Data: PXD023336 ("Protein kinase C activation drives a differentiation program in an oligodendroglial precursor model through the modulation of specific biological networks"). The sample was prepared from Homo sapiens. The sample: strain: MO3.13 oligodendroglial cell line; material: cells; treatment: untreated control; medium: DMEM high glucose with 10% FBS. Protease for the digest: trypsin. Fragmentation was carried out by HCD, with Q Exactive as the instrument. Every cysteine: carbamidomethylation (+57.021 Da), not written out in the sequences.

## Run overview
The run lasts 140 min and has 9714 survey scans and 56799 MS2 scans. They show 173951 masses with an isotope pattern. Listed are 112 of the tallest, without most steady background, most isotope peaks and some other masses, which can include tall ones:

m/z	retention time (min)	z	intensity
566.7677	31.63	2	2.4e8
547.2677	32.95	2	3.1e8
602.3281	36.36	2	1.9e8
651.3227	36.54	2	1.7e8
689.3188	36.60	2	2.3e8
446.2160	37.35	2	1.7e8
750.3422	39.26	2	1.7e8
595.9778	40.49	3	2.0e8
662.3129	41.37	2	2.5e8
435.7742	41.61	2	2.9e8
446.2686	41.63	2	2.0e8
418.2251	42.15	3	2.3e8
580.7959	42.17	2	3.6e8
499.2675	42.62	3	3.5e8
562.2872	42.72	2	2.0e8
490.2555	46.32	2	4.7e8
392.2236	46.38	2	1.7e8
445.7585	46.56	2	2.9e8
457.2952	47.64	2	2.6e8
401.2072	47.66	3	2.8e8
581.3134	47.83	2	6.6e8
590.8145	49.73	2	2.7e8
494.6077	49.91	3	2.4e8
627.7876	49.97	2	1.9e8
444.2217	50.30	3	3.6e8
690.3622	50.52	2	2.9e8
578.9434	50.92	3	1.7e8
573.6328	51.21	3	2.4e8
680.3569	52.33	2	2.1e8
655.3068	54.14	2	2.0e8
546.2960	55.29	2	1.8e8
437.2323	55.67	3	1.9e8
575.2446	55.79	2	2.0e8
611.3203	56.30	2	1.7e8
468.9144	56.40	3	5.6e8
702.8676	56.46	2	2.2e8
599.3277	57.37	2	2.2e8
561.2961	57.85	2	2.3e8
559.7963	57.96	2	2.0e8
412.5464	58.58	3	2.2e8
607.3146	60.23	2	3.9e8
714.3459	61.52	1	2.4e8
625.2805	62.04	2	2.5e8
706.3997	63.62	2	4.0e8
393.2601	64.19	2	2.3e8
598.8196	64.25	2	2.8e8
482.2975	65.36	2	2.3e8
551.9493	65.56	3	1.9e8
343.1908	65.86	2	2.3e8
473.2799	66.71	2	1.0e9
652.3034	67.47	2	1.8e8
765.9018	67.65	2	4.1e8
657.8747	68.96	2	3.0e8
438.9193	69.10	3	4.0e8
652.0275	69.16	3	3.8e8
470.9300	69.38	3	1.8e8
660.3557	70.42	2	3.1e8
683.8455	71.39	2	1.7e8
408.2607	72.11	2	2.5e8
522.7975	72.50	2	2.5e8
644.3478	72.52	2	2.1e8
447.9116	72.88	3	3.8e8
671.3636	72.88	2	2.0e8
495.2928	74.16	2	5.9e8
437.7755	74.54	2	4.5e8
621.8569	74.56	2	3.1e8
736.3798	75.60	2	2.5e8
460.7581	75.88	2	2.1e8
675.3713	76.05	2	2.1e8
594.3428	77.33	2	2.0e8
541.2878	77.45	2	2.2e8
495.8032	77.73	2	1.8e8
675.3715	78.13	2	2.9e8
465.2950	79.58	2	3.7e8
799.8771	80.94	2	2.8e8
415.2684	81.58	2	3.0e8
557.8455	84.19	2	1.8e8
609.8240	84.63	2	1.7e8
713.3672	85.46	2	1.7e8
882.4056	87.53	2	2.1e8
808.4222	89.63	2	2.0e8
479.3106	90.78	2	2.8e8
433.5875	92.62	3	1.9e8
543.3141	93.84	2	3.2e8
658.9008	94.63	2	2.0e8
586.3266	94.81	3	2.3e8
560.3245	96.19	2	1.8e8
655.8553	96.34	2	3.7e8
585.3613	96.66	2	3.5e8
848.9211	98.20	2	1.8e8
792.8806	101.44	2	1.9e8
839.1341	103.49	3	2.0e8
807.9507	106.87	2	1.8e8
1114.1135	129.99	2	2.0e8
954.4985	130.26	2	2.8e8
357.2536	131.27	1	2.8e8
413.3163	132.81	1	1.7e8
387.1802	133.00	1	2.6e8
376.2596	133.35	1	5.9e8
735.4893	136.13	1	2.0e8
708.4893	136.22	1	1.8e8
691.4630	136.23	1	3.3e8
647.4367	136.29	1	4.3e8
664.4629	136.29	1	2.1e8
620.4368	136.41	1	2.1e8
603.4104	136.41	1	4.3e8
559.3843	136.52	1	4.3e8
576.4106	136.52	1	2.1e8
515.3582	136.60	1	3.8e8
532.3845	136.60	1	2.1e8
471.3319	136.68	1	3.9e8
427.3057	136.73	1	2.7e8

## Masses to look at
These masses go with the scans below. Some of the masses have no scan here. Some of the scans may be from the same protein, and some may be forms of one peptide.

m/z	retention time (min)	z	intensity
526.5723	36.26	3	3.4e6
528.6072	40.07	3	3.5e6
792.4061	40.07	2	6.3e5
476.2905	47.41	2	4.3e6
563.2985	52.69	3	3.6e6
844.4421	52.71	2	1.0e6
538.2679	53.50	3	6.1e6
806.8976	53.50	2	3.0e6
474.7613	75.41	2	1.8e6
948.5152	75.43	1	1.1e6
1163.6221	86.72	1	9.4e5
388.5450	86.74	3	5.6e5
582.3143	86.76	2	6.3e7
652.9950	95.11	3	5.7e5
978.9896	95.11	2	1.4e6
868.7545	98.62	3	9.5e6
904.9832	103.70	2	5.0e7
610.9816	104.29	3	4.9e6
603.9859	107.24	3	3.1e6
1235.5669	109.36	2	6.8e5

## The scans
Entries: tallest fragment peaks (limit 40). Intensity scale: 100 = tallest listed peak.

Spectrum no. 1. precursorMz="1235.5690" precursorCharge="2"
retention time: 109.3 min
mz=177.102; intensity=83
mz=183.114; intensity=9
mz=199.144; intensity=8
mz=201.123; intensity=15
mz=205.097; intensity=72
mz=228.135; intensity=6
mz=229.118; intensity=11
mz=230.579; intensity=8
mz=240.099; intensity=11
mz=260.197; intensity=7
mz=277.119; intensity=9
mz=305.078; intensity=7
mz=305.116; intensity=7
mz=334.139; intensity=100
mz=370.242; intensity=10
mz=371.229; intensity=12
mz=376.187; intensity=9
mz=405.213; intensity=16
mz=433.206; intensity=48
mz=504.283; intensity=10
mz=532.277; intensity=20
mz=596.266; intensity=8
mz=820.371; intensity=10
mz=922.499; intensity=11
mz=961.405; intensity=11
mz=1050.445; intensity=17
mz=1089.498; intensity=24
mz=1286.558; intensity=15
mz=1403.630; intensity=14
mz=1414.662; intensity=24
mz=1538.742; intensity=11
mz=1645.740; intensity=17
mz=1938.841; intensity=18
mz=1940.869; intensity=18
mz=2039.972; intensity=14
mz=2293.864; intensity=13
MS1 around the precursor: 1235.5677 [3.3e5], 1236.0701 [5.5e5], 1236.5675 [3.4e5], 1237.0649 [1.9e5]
Fragment annotation: 177.102 a2 | 199.144 int(VV) | 201.123 int(EV-28) | 205.097 b2 | 228.135 int(VQ) | 229.118 int(EV) | 260.197 y2 | 277.119 int(FE) | 334.139 b3 | 370.242 y3-18 | 371.229 y3-17 | 376.187 int(FEV) | 405.213 a4 | 433.206 b4 | 504.283 a5 | 532.277 b5 | 1089.498 y8 | 1414.662 y11 | 1938.841 y15
Top candidate: GFEVVYMTEPIDEYCVQQLK with a sodium ion in place of a proton (+21.982 Da); the site is not settled - about even
Protein: Heat shock protein HSP 90-beta (HSP90AB1, P08238) (or a close relative), if the peptide is right

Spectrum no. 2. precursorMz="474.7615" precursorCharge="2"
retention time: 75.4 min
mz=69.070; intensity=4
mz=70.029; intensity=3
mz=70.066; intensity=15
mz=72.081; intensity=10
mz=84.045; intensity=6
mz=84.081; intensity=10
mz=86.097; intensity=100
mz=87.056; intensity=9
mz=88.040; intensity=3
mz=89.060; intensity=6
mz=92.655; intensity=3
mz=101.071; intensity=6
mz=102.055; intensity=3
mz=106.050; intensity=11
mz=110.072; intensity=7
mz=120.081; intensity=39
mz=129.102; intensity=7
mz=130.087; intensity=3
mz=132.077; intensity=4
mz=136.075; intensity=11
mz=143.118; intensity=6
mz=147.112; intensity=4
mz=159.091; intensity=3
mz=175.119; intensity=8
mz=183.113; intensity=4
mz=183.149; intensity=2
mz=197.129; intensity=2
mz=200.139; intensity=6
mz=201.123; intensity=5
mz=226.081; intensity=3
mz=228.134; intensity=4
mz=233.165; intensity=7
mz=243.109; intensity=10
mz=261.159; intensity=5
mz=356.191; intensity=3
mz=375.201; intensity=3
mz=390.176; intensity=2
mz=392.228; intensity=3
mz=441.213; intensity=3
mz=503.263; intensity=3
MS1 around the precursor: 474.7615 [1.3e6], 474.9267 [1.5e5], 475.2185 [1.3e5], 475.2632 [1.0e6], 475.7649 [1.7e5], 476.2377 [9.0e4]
Fragment annotation: 84.045 imm Q-17 | 86.097 imm L/I | 87.056 imm N | 88.040 y1-18 | 101.071 imm Q | 106.050 y1 | 120.081 imm F | 200.139 int(IN-28) | 201.123 y2-18 | 228.134 int(IN) | 233.165 a2 | 243.109 int(NQ) | 261.159 b2 | 356.191 int(NQI) | 375.201 b3 | 390.176 int(FNQ) | 503.263 b4
Top candidate: LFNQINIS - highly likely
Protein: COP9 signalosome complex subunit 5 (COPS5, Q92905)

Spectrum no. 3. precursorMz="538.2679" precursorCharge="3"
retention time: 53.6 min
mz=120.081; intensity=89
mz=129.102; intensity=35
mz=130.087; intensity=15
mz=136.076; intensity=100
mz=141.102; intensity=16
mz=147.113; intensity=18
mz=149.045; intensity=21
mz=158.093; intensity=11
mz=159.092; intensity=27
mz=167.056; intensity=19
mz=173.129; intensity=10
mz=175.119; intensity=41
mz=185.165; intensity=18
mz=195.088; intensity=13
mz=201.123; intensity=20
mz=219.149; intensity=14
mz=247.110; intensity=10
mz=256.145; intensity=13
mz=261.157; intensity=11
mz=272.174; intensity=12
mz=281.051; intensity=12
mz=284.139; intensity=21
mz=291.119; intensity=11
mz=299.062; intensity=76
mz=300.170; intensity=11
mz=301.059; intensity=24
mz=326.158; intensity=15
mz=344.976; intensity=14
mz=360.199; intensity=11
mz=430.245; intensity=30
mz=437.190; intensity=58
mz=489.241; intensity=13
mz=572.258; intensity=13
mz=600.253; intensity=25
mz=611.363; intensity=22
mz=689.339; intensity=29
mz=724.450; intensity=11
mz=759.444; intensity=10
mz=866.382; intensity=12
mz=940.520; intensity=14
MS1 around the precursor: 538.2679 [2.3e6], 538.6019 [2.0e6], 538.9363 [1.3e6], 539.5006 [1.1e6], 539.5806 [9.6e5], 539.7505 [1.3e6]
Fragment annotation: 129.102 y1-18 | 130.087 y1-17 | 136.076 imm Y | 147.113 y1 | 159.092 imm W | 195.088 b2 | 291.119 b3-18 | 430.245 y3 | 437.190 b4 | 572.258 a5 | 600.253 b5
Top candidate: HGNQYIQVNEPWK - highly likely
Protein: Methionine--tRNA ligase, cytoplasmic (MARS1, P56192)

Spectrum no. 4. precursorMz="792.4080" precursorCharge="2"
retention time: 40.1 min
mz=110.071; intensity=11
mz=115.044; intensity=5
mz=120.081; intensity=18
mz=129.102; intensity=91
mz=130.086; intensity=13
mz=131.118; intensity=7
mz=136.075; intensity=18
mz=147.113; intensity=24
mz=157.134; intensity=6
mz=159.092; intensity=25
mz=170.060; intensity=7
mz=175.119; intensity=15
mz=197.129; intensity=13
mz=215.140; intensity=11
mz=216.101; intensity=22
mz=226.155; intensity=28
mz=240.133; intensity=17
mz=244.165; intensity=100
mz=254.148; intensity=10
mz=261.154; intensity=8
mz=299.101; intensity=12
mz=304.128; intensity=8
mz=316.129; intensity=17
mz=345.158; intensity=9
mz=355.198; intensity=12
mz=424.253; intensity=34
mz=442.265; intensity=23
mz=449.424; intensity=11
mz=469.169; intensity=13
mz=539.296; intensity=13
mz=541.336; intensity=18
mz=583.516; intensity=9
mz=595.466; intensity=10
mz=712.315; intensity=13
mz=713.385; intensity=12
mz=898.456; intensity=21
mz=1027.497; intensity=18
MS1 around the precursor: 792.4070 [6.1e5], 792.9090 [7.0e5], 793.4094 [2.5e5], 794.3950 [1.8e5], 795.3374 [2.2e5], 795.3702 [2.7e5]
Fragment annotation: 129.102 y1-18 | 130.086 y1-17 | 147.113 y1 | 159.092 imm W | 197.129 int(VP) | 226.155 y2-18 | 244.165 y2 | 316.129 b2 | 424.253 y4-18 | 442.265 y4 | 539.296 b4-18 | 541.336 y5 | 713.385 y7 | 898.456 y9 | 1027.497 y10
Top candidate: WEKLEGQGDVPTPK - almost certain
Protein: Protein SGT1 homolog (SUGT1, Q9Y2Z0)

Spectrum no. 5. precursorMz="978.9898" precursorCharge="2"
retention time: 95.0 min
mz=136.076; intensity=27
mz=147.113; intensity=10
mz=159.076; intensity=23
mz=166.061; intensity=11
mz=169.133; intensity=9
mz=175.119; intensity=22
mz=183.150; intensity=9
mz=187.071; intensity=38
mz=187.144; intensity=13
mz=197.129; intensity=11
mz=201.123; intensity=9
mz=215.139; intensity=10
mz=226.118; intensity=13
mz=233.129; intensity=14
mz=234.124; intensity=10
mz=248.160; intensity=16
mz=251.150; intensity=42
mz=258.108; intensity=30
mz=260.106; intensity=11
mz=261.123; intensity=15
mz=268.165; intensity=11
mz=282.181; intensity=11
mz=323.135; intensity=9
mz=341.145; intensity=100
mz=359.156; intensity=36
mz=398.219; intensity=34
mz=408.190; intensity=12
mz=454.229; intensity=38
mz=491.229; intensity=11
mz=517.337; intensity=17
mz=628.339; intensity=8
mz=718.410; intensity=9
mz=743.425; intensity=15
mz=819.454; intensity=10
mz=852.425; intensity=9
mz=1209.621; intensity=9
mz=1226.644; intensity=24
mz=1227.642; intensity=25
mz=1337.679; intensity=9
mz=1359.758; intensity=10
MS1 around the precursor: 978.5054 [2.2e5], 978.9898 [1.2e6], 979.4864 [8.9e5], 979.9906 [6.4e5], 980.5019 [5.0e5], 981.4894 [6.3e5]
Fragment annotation: 136.076 imm Y | 147.113 y1 | 159.076 a2 | 187.071 b2 | 187.144 int(TI-28) | 197.129 int(TI-18) | 201.123 int(VT) | 215.139 int(TI) | 226.118 int(QP) | 233.129 int(PY-28) | 248.160 y2 | 258.108 b3 | 260.106 int(MQ) | 261.123 int(PY) | 341.145 b4-18 | 359.156 b4 | 408.190 int(PYF) | 454.229 b5-18 | 517.337 y5 | 718.410 y7 | 819.454 y8 | 1209.621 y11-17 | 1226.644 y11 | 1227.642 y11 isotope | 1337.679 y12-17
Top candidate: DAATIMQPYFTSNGLVTK - almost certain
Protein: Cytoplasmic dynein 1 heavy chain 1 (DYNC1H1, Q14204)

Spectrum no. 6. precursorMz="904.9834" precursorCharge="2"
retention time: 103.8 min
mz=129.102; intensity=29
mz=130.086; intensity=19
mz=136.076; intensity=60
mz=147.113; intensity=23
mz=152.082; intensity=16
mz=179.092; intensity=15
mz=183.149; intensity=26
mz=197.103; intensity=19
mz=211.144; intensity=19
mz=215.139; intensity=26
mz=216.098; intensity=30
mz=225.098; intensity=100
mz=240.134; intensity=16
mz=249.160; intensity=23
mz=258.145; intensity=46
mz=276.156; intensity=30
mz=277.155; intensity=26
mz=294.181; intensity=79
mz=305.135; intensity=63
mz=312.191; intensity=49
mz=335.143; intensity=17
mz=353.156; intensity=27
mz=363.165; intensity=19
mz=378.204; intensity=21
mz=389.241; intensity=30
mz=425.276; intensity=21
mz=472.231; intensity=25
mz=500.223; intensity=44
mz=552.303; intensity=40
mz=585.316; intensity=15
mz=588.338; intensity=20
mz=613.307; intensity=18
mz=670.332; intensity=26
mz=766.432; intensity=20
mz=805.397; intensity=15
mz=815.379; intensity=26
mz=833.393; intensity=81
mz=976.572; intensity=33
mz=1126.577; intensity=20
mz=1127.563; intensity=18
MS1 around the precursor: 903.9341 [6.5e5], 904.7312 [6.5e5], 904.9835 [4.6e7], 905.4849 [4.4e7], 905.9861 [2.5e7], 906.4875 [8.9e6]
Fragment annotation: 129.102 y1-18 | 130.086 y1-17 | 136.076 imm Y | 147.113 y1 | 183.149 int(PI-28) | 197.103 a2 | 211.144 int(PI) | 215.139 int(IT) | 216.098 int(SQ) | 225.098 b2 | 249.160 int(LY-28) | 258.145 y2-18 | 276.156 y2 | 277.155 int(LY) | 294.181 int(PIT-18) | 312.191 int(PIT) | 335.143 b3-18 | 353.156 b3 | 363.165 int(SQF) | 378.204 int(TLY) | 389.241 y3 | 425.276 int(PITL) | 472.231 a4 | 500.223 b4 | 552.303 y4 | 585.316 a5 | 588.338 int(PITLY) | 613.307 b5 | 670.332 b6 | 766.432 y6 | 805.397 a7 | 815.379 b7-18 | 833.393 b7 | 976.572 y8 | 1126.577 b10-18 | 1127.563 b10-17
Top candidate: HSQFIGYPITLYLEK - about even; alternatively HSQFLGYPITLYLEK - about even
Protein: Heat shock protein HSP 90-beta (HSP90AB1, P08238) (or a close relative)

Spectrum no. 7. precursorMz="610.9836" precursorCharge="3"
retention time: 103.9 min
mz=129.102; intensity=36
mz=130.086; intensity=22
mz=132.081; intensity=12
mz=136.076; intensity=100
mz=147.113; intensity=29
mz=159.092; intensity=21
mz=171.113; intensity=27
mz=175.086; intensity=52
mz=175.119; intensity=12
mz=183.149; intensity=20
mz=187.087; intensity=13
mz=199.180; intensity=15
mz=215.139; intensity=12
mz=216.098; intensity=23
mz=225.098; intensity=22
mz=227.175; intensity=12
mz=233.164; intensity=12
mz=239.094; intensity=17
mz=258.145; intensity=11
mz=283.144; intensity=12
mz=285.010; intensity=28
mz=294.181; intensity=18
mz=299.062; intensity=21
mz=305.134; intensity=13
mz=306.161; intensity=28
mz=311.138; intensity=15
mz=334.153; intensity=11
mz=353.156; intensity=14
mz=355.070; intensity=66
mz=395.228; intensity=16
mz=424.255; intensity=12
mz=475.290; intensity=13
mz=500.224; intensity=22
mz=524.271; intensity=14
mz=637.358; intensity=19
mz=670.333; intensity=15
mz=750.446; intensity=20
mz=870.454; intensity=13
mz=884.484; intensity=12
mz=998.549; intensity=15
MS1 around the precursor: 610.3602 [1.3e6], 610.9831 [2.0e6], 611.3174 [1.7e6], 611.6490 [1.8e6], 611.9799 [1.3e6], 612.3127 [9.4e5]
Fragment annotation: 129.102 y1-18 | 130.086 y1-17 | 136.076 imm Y | 147.113 y1 | 225.098 b2 | 353.156 b3 | 500.224 b4 | 670.333 b6 | 998.549 y8
Top candidate: HSQFIGYPITLYLEK plus a sodium ion in place of a proton (+21.982 Da), site not determined - less likely; alternatively HSQFLGYPITLYLEK and a sodium ion in place of a proton (+21.982 Da), position not fixed by the fragments - less likely
Protein: Heat shock protein HSP 90-beta (HSP90AB1, P08238) (or a close relative), if the peptide is right

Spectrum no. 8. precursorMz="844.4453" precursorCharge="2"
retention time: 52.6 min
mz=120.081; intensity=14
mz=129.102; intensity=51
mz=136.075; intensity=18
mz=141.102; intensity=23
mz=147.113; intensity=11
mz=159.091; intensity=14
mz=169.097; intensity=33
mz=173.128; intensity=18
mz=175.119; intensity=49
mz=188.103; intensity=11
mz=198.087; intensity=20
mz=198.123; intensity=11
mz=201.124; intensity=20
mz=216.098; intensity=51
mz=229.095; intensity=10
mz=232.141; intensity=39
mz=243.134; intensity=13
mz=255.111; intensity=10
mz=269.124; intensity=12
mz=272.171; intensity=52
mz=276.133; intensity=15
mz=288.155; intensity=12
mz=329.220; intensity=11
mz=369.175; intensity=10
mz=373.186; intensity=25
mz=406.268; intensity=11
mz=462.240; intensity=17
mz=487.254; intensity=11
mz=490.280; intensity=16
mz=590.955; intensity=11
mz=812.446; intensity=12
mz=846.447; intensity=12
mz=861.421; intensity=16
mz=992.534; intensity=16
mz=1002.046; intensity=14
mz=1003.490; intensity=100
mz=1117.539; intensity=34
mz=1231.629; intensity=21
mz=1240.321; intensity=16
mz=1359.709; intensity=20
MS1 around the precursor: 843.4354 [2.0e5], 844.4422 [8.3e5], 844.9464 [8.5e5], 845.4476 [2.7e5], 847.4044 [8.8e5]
Fragment annotation: 175.119 y1 | 198.123 b2-18 | 329.220 b3 | 490.280 y4 | 1003.490 y9 | 1117.539 y10
Top candidate: KSLELNPNNSTAMLR - highly likely
Protein: Protein SGT1 homolog (SUGT1, Q9Y2Z0)

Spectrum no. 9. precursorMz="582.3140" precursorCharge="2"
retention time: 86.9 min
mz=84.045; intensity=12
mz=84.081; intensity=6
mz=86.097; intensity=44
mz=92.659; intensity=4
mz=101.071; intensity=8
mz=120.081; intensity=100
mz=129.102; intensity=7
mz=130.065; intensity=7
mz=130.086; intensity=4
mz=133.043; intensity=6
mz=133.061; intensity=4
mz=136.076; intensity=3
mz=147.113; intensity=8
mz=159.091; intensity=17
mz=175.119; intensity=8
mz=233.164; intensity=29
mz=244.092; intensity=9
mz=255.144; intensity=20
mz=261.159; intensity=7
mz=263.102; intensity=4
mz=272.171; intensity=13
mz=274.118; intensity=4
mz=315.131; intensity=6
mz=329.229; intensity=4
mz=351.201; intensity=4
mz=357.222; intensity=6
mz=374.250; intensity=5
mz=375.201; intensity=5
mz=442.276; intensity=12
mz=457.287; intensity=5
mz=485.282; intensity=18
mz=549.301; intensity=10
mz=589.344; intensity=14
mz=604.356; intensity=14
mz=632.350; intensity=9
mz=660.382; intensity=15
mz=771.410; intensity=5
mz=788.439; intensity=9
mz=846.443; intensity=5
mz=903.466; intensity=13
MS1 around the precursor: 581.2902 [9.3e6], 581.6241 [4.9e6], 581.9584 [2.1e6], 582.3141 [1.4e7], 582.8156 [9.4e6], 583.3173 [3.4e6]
Fragment annotation: 84.045 imm Q-17 | 86.097 imm L/I | 101.071 imm Q | 120.081 imm F | 175.119 y1 | 233.164 a2 | 244.092 int(DQ) | 255.144 y2-17 | 261.159 b2 | 263.102 int(FD) | 272.171 y2 | 315.131 int(DQA) | 442.276 y4 | 589.344 y5 | 660.382 y6 | 771.410 y7-17 | 788.439 y7 | 903.466 y8
Top candidate: LFDQAFGLPR - almost certain
Protein: Heat shock protein beta-1 (HSPB1, P04792)
Another precursor seems to contribute: RSIQFVDWCPTGFK [z=3] - 147.113 y1 | 351.201 y3 | 357.222 b3 | 485.282 b4 | 549.301 y5 | 632.350 b5 | 846.443 b7

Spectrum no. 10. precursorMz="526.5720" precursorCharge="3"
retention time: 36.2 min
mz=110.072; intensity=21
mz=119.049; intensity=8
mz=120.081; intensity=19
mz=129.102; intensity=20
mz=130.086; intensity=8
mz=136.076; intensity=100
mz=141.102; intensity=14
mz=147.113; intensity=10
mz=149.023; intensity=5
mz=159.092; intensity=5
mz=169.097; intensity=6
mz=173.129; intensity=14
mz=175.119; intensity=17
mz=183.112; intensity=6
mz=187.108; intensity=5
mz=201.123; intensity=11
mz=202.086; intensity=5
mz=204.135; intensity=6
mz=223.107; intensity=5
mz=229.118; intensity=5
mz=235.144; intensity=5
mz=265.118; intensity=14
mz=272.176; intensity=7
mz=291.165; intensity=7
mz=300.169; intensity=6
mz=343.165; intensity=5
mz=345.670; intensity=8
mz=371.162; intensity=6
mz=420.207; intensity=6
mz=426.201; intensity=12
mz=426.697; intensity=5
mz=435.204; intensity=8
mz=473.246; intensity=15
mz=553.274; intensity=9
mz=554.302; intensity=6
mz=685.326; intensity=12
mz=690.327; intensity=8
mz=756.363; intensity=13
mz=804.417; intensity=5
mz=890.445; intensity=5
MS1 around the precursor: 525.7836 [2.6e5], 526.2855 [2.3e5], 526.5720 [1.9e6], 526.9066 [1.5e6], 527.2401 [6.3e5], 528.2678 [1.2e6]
Fragment annotation: 129.102 y1-18 | 130.086 y1-17 | 136.076 imm Y | 147.113 y1 | 173.129 int(SL-28) | 183.112 int(SL-18) | 187.108 y2-17 | 201.123 int(SL) | 204.135 y2 | 265.118 a2 | 291.165 y3 | 343.165 y6^2 | 426.201 y8-18^2 | 426.697 y8-17^2 | 435.204 y8^2 | 685.326 y6
Top candidate: YESLTDPSKLDSGK with a calcium ion in place of two protons (+37.947 Da) (unlocalised) - about even
Protein: Heat shock protein HSP 90-beta (HSP90AB1, P08238) (or a close relative), if the peptide is right

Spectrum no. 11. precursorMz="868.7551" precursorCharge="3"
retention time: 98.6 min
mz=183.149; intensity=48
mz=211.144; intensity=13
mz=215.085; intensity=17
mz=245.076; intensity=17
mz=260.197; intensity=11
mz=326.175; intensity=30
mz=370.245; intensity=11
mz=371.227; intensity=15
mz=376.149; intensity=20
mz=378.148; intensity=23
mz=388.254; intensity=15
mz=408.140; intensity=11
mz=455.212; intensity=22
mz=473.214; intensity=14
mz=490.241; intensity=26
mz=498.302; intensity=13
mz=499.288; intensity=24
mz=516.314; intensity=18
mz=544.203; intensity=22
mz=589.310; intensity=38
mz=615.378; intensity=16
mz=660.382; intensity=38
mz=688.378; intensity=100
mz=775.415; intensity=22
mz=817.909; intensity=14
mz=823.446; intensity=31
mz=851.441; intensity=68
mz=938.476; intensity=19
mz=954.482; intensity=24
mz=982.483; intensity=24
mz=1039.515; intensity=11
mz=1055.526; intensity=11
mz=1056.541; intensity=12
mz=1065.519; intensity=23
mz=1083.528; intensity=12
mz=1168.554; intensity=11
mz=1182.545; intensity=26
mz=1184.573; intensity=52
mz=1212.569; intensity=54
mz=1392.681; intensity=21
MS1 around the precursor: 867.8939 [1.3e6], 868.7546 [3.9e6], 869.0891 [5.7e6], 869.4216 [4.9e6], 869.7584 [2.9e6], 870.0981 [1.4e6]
Fragment annotation: 183.149 int(PI-28) | 211.144 int(PI) | 245.076 int(DE) | 260.197 y2 | 370.245 y3-18 | 371.227 y3-17 | 388.254 y3 | 408.140 int(DEY) | 455.212 int(EPID) | 473.214 b4-17 | 490.241 b4 | 498.302 y4-18 | 499.288 y4-17 | 516.314 y4 | 589.310 b5 | 615.378 y5 | 660.382 a6 | 688.378 b6 | 775.415 y6 | 823.446 a7 | 851.441 b7 | 938.476 y7 | 954.482 a8 | 982.483 b8 | 1055.526 a9 | 1065.519 b9-18 | 1083.528 b9 | 1182.545 y9 | 1184.573 a10 | 1212.569 b10 | 1392.681 y11
Top candidate: RGFEVVYMTEPIDEYCVQQLK - almost certain
Protein: Heat shock protein HSP 90-beta (HSP90AB1, P08238)

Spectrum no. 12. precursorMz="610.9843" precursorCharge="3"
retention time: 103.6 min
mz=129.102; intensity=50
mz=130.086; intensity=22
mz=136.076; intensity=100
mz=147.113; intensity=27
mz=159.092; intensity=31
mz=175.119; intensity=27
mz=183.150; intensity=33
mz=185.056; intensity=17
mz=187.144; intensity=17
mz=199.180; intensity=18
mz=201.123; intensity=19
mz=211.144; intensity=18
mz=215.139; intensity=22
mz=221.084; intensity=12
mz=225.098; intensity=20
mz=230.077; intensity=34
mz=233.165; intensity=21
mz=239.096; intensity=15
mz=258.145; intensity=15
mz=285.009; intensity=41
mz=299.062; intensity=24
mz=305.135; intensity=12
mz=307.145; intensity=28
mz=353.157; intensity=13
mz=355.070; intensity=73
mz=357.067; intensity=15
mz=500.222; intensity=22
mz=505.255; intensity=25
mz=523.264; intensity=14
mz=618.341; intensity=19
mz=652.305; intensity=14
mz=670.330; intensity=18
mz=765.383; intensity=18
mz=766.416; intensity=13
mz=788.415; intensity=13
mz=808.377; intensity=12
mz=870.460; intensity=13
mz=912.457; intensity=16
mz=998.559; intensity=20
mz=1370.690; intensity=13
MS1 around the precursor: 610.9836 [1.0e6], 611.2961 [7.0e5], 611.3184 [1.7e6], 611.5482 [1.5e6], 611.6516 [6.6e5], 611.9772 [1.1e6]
Fragment annotation: 129.102 y1-18 | 130.086 y1-17 | 136.076 imm Y | 147.113 y1 | 225.098 b2 | 353.157 b3 | 500.222 b4 | 670.330 b6 | 788.415 y6 | 998.559 y8
Top candidate: HSQFIGYPITLYLEK, carrying a sodium ion in place of a proton (+21.982 Da) at an undetermined site - more likely than not; alternatively HSQFLGYPITLYLEK plus a sodium ion in place of a proton (+21.982 Da), site not determined - less likely
Protein: Heat shock protein HSP 90-beta (HSP90AB1, P08238) (or a close relative)

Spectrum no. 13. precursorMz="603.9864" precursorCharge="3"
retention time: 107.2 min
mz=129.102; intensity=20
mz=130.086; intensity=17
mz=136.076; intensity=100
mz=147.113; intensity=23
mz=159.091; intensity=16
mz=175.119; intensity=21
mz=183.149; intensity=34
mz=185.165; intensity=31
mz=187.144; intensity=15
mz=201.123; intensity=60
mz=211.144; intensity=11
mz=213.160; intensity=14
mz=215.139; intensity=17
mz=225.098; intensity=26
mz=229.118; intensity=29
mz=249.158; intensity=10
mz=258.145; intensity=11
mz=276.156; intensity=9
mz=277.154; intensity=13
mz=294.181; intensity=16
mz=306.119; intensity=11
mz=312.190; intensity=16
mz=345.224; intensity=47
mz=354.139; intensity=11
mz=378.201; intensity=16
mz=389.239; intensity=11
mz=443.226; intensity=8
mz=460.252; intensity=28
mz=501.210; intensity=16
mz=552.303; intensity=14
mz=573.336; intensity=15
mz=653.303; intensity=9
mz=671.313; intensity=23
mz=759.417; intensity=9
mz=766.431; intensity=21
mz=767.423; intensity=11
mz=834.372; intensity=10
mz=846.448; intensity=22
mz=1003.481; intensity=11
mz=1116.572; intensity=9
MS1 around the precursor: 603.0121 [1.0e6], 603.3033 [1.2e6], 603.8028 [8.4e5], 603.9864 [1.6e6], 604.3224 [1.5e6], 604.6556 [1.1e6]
Fragment annotation: 129.102 y1-18 | 130.086 y1-17 | 136.076 imm Y | 147.113 y1 | 225.098 b2 | 258.145 y2-18 | 276.156 y2 | 294.181 int(PIT-18) | 312.190 int(PIT) | 354.139 b3 | 378.201 int(TLY) | 389.239 y3 | 501.210 b4 | 552.303 y4 | 653.303 b6-18 | 671.313 b6 | 766.431 y6 | 834.372 b7
Top candidate: HSQ(+0.98)FIGYPITLYLEK - more likely than not; alternatively HSQ(+0.98)FLGYPITLYLEK - less likely
Protein: Heat shock protein HSP 90-beta (HSP90AB1, P08238) (or a close relative)

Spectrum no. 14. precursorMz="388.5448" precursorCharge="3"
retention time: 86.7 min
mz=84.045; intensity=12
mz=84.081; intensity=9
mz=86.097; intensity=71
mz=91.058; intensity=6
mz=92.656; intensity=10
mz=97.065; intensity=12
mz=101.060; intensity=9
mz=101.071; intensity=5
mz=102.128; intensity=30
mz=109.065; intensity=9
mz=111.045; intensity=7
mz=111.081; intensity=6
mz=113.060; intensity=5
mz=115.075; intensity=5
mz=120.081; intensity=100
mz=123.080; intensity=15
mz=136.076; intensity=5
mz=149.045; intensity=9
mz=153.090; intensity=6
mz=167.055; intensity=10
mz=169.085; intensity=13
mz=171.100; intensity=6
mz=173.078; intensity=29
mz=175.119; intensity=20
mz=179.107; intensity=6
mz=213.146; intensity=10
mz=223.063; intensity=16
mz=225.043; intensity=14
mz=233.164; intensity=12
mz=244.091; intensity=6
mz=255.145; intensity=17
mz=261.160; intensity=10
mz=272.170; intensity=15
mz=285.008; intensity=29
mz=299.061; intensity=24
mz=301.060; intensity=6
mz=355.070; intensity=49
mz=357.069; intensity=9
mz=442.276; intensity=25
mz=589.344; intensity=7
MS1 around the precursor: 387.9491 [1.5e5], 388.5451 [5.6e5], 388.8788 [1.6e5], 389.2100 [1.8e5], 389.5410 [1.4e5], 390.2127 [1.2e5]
Same neutral mass as scan 9, in a different charge state and at about the same time. The peaks in common include that scan's b2, y1, y2, y4 and y5.
Fragment annotation: 84.045 imm Q-17 | 86.097 imm L/I | 101.071 imm Q | 120.081 imm F | 175.119 y1 | 233.164 a2 | 244.091 int(DQ) | 255.145 y2-17 | 261.160 b2 | 272.170 y2 | 442.276 y4 | 589.344 y5
Top candidate: LFDQAFGLPR - almost certain
Protein: Heat shock protein beta-1 (HSPB1, P04792)

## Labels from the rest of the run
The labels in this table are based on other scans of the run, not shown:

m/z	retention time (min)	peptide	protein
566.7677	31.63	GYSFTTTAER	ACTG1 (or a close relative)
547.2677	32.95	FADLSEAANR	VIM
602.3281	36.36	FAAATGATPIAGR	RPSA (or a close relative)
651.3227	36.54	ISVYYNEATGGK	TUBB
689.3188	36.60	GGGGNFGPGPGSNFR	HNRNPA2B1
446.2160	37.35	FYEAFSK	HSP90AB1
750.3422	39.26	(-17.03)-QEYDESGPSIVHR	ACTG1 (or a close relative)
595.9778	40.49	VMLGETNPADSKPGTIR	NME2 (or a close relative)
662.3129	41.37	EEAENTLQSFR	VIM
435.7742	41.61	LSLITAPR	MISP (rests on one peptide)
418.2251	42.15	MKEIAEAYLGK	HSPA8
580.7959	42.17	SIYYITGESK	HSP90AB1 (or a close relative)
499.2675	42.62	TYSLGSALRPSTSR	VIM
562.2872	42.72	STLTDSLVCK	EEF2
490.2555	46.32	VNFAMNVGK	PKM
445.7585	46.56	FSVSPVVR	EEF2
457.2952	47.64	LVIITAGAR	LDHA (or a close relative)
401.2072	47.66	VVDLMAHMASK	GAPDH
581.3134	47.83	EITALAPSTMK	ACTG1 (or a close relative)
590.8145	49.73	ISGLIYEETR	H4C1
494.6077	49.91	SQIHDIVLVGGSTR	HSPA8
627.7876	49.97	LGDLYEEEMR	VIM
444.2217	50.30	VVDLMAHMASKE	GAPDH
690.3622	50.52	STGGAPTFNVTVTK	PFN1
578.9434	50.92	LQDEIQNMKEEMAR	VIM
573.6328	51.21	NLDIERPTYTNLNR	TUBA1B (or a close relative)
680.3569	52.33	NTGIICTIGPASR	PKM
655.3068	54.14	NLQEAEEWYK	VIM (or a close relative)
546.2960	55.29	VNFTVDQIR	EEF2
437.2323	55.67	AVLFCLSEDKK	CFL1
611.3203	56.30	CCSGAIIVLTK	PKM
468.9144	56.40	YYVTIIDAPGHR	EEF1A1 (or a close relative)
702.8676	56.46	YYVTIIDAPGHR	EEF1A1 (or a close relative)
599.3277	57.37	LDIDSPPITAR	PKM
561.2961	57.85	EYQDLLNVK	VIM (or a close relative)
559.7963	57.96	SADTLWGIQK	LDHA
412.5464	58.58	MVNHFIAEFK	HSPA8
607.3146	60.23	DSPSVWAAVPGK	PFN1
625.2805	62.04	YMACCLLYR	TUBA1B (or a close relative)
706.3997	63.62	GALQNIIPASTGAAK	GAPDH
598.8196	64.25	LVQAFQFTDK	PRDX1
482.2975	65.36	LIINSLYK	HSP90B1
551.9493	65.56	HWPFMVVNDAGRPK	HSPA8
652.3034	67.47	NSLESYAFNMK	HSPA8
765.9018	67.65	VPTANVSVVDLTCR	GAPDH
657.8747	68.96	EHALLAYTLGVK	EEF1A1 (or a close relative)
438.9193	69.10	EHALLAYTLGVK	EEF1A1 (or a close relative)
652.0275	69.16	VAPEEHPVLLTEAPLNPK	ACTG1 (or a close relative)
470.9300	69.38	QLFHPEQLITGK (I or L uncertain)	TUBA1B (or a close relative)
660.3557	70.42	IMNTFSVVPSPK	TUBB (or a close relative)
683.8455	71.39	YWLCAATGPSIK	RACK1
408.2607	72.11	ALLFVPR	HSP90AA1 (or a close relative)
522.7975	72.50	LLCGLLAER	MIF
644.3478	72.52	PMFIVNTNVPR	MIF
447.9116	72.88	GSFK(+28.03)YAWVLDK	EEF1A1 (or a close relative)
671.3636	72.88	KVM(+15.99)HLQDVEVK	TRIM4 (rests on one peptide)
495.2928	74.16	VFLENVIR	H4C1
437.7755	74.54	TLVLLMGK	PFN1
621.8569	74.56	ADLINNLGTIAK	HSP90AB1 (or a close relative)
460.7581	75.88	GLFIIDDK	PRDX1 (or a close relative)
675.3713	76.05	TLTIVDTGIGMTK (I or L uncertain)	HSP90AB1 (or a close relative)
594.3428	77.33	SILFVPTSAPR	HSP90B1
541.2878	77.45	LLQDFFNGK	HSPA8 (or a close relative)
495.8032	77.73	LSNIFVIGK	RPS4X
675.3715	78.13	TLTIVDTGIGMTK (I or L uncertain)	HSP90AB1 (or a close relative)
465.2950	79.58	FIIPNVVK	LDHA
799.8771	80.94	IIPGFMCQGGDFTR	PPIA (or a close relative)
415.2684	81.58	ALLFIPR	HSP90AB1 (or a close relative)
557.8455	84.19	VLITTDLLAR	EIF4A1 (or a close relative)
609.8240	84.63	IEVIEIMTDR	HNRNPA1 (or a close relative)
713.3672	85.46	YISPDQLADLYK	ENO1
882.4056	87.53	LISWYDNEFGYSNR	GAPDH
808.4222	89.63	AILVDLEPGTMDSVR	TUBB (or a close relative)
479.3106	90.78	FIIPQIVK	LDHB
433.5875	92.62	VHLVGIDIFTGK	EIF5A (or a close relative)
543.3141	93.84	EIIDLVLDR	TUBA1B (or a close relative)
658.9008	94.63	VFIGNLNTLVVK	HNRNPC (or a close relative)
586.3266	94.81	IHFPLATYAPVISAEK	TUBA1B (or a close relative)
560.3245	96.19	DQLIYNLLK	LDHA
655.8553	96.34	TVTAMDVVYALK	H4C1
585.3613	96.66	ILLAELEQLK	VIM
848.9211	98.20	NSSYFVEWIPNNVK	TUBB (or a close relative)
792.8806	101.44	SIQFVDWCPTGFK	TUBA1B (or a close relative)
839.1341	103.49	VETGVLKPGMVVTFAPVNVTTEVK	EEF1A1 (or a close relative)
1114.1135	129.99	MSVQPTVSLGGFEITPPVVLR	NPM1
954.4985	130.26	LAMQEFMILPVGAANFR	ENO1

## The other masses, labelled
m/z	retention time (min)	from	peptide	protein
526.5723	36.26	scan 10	YESLTDPSKLDSGK with a calcium ion in place of two protons (+37.947 Da); the site is not settled (only a guess)	HSP90AB1 (or a close relative), if the peptide is right
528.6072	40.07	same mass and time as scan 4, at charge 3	WEKLEGQGDVPTPK	SUGT1
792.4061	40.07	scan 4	WEKLEGQGDVPTPK	SUGT1
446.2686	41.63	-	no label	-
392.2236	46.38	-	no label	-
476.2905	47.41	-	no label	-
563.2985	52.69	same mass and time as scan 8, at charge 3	KSLELNPNNSTAMLR	SUGT1
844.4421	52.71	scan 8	KSLELNPNNSTAMLR	SUGT1
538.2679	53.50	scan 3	HGNQYIQVNEPWK	MARS1
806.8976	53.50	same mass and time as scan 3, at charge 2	HGNQYIQVNEPWK	MARS1
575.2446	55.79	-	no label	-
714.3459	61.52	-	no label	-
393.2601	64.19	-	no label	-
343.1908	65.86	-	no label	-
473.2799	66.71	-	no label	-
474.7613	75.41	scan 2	LFNQINIS	COPS5
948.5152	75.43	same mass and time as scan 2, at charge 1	LFNQINIS	COPS5
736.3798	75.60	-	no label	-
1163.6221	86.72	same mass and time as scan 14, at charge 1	LFDQAFGLPR	HSPB1
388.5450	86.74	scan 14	LFDQAFGLPR	HSPB1
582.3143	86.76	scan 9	LFDQAFGLPR	HSPB1
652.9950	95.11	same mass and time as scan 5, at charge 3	DAATIMQPYFTSNGLVTK	DYNC1H1
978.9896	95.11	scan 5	DAATIMQPYFTSNGLVTK	DYNC1H1
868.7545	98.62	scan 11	RGFEVVYMTEPIDEYCVQQLK	HSP90AB1
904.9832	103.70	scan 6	HSQFIGYPITLYLEK (I or L uncertain)	HSP90AB1 (or a close relative)
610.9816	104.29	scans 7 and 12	HSQFIGYPITLYLEK with a sodium ion in place of a proton (+21.982 Da) (unlocalised) (I or L uncertain)	HSP90AB1 (or a close relative)
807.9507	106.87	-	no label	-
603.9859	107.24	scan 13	HSQ(+0.98)FIGYPITLYLEK (I or L uncertain)	HSP90AB1 (or a close relative)
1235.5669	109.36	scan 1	GFEVVYMTEPIDEYCVQQLK plus a sodium ion in place of a proton (+21.982 Da), site not determined (only a guess)	HSP90AB1 (or a close relative), if the peptide is right
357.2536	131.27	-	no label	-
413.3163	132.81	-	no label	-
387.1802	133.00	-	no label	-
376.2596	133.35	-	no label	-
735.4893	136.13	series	likely an ethoxylated polymer, in a series 44.026 Da apart in neutral mass	-
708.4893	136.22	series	likely an ethoxylated polymer, in a series 44.026 Da apart in neutral mass	-
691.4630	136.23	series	likely an ethoxylated polymer, in a series 44.026 Da apart in neutral mass	-
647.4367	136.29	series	likely an ethoxylated polymer, in a series 44.026 Da apart in neutral mass	-
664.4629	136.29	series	likely an ethoxylated polymer, in a series 44.026 Da apart in neutral mass	-
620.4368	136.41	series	likely an ethoxylated polymer, in a series 44.026 Da apart in neutral mass	-
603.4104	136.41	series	likely an ethoxylated polymer, in a series 44.026 Da apart in neutral mass	-
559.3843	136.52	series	likely an ethoxylated polymer, in a series 44.026 Da apart in neutral mass	-
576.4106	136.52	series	likely an ethoxylated polymer, in a series 44.026 Da apart in neutral mass	-
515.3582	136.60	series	likely an ethoxylated polymer, in a series 44.026 Da apart in neutral mass	-
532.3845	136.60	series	likely an ethoxylated polymer, in a series 44.026 Da apart in neutral mass	-
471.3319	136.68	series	likely an ethoxylated polymer, in a series 44.026 Da apart in neutral mass	-
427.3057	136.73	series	likely an ethoxylated polymer, in a series 44.026 Da apart in neutral mass	-

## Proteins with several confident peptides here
- Scans 4 and 8: 2 peptides of Protein SGT1 homolog (SUGT1, Q9Y2Z0). These scans cover residues 70-84 and 254-267 of its 365 residues.
- Scans 6, 11, 12 and 13: 2 peptides of Heat shock protein HSP 90-beta (HSP90AB1, P08238). These scans cover residues 205-219 and 506-526 of its 724 residues. 1 of the peptides could also come from a close relative. Scans 1, 7 and 10 may belong here too.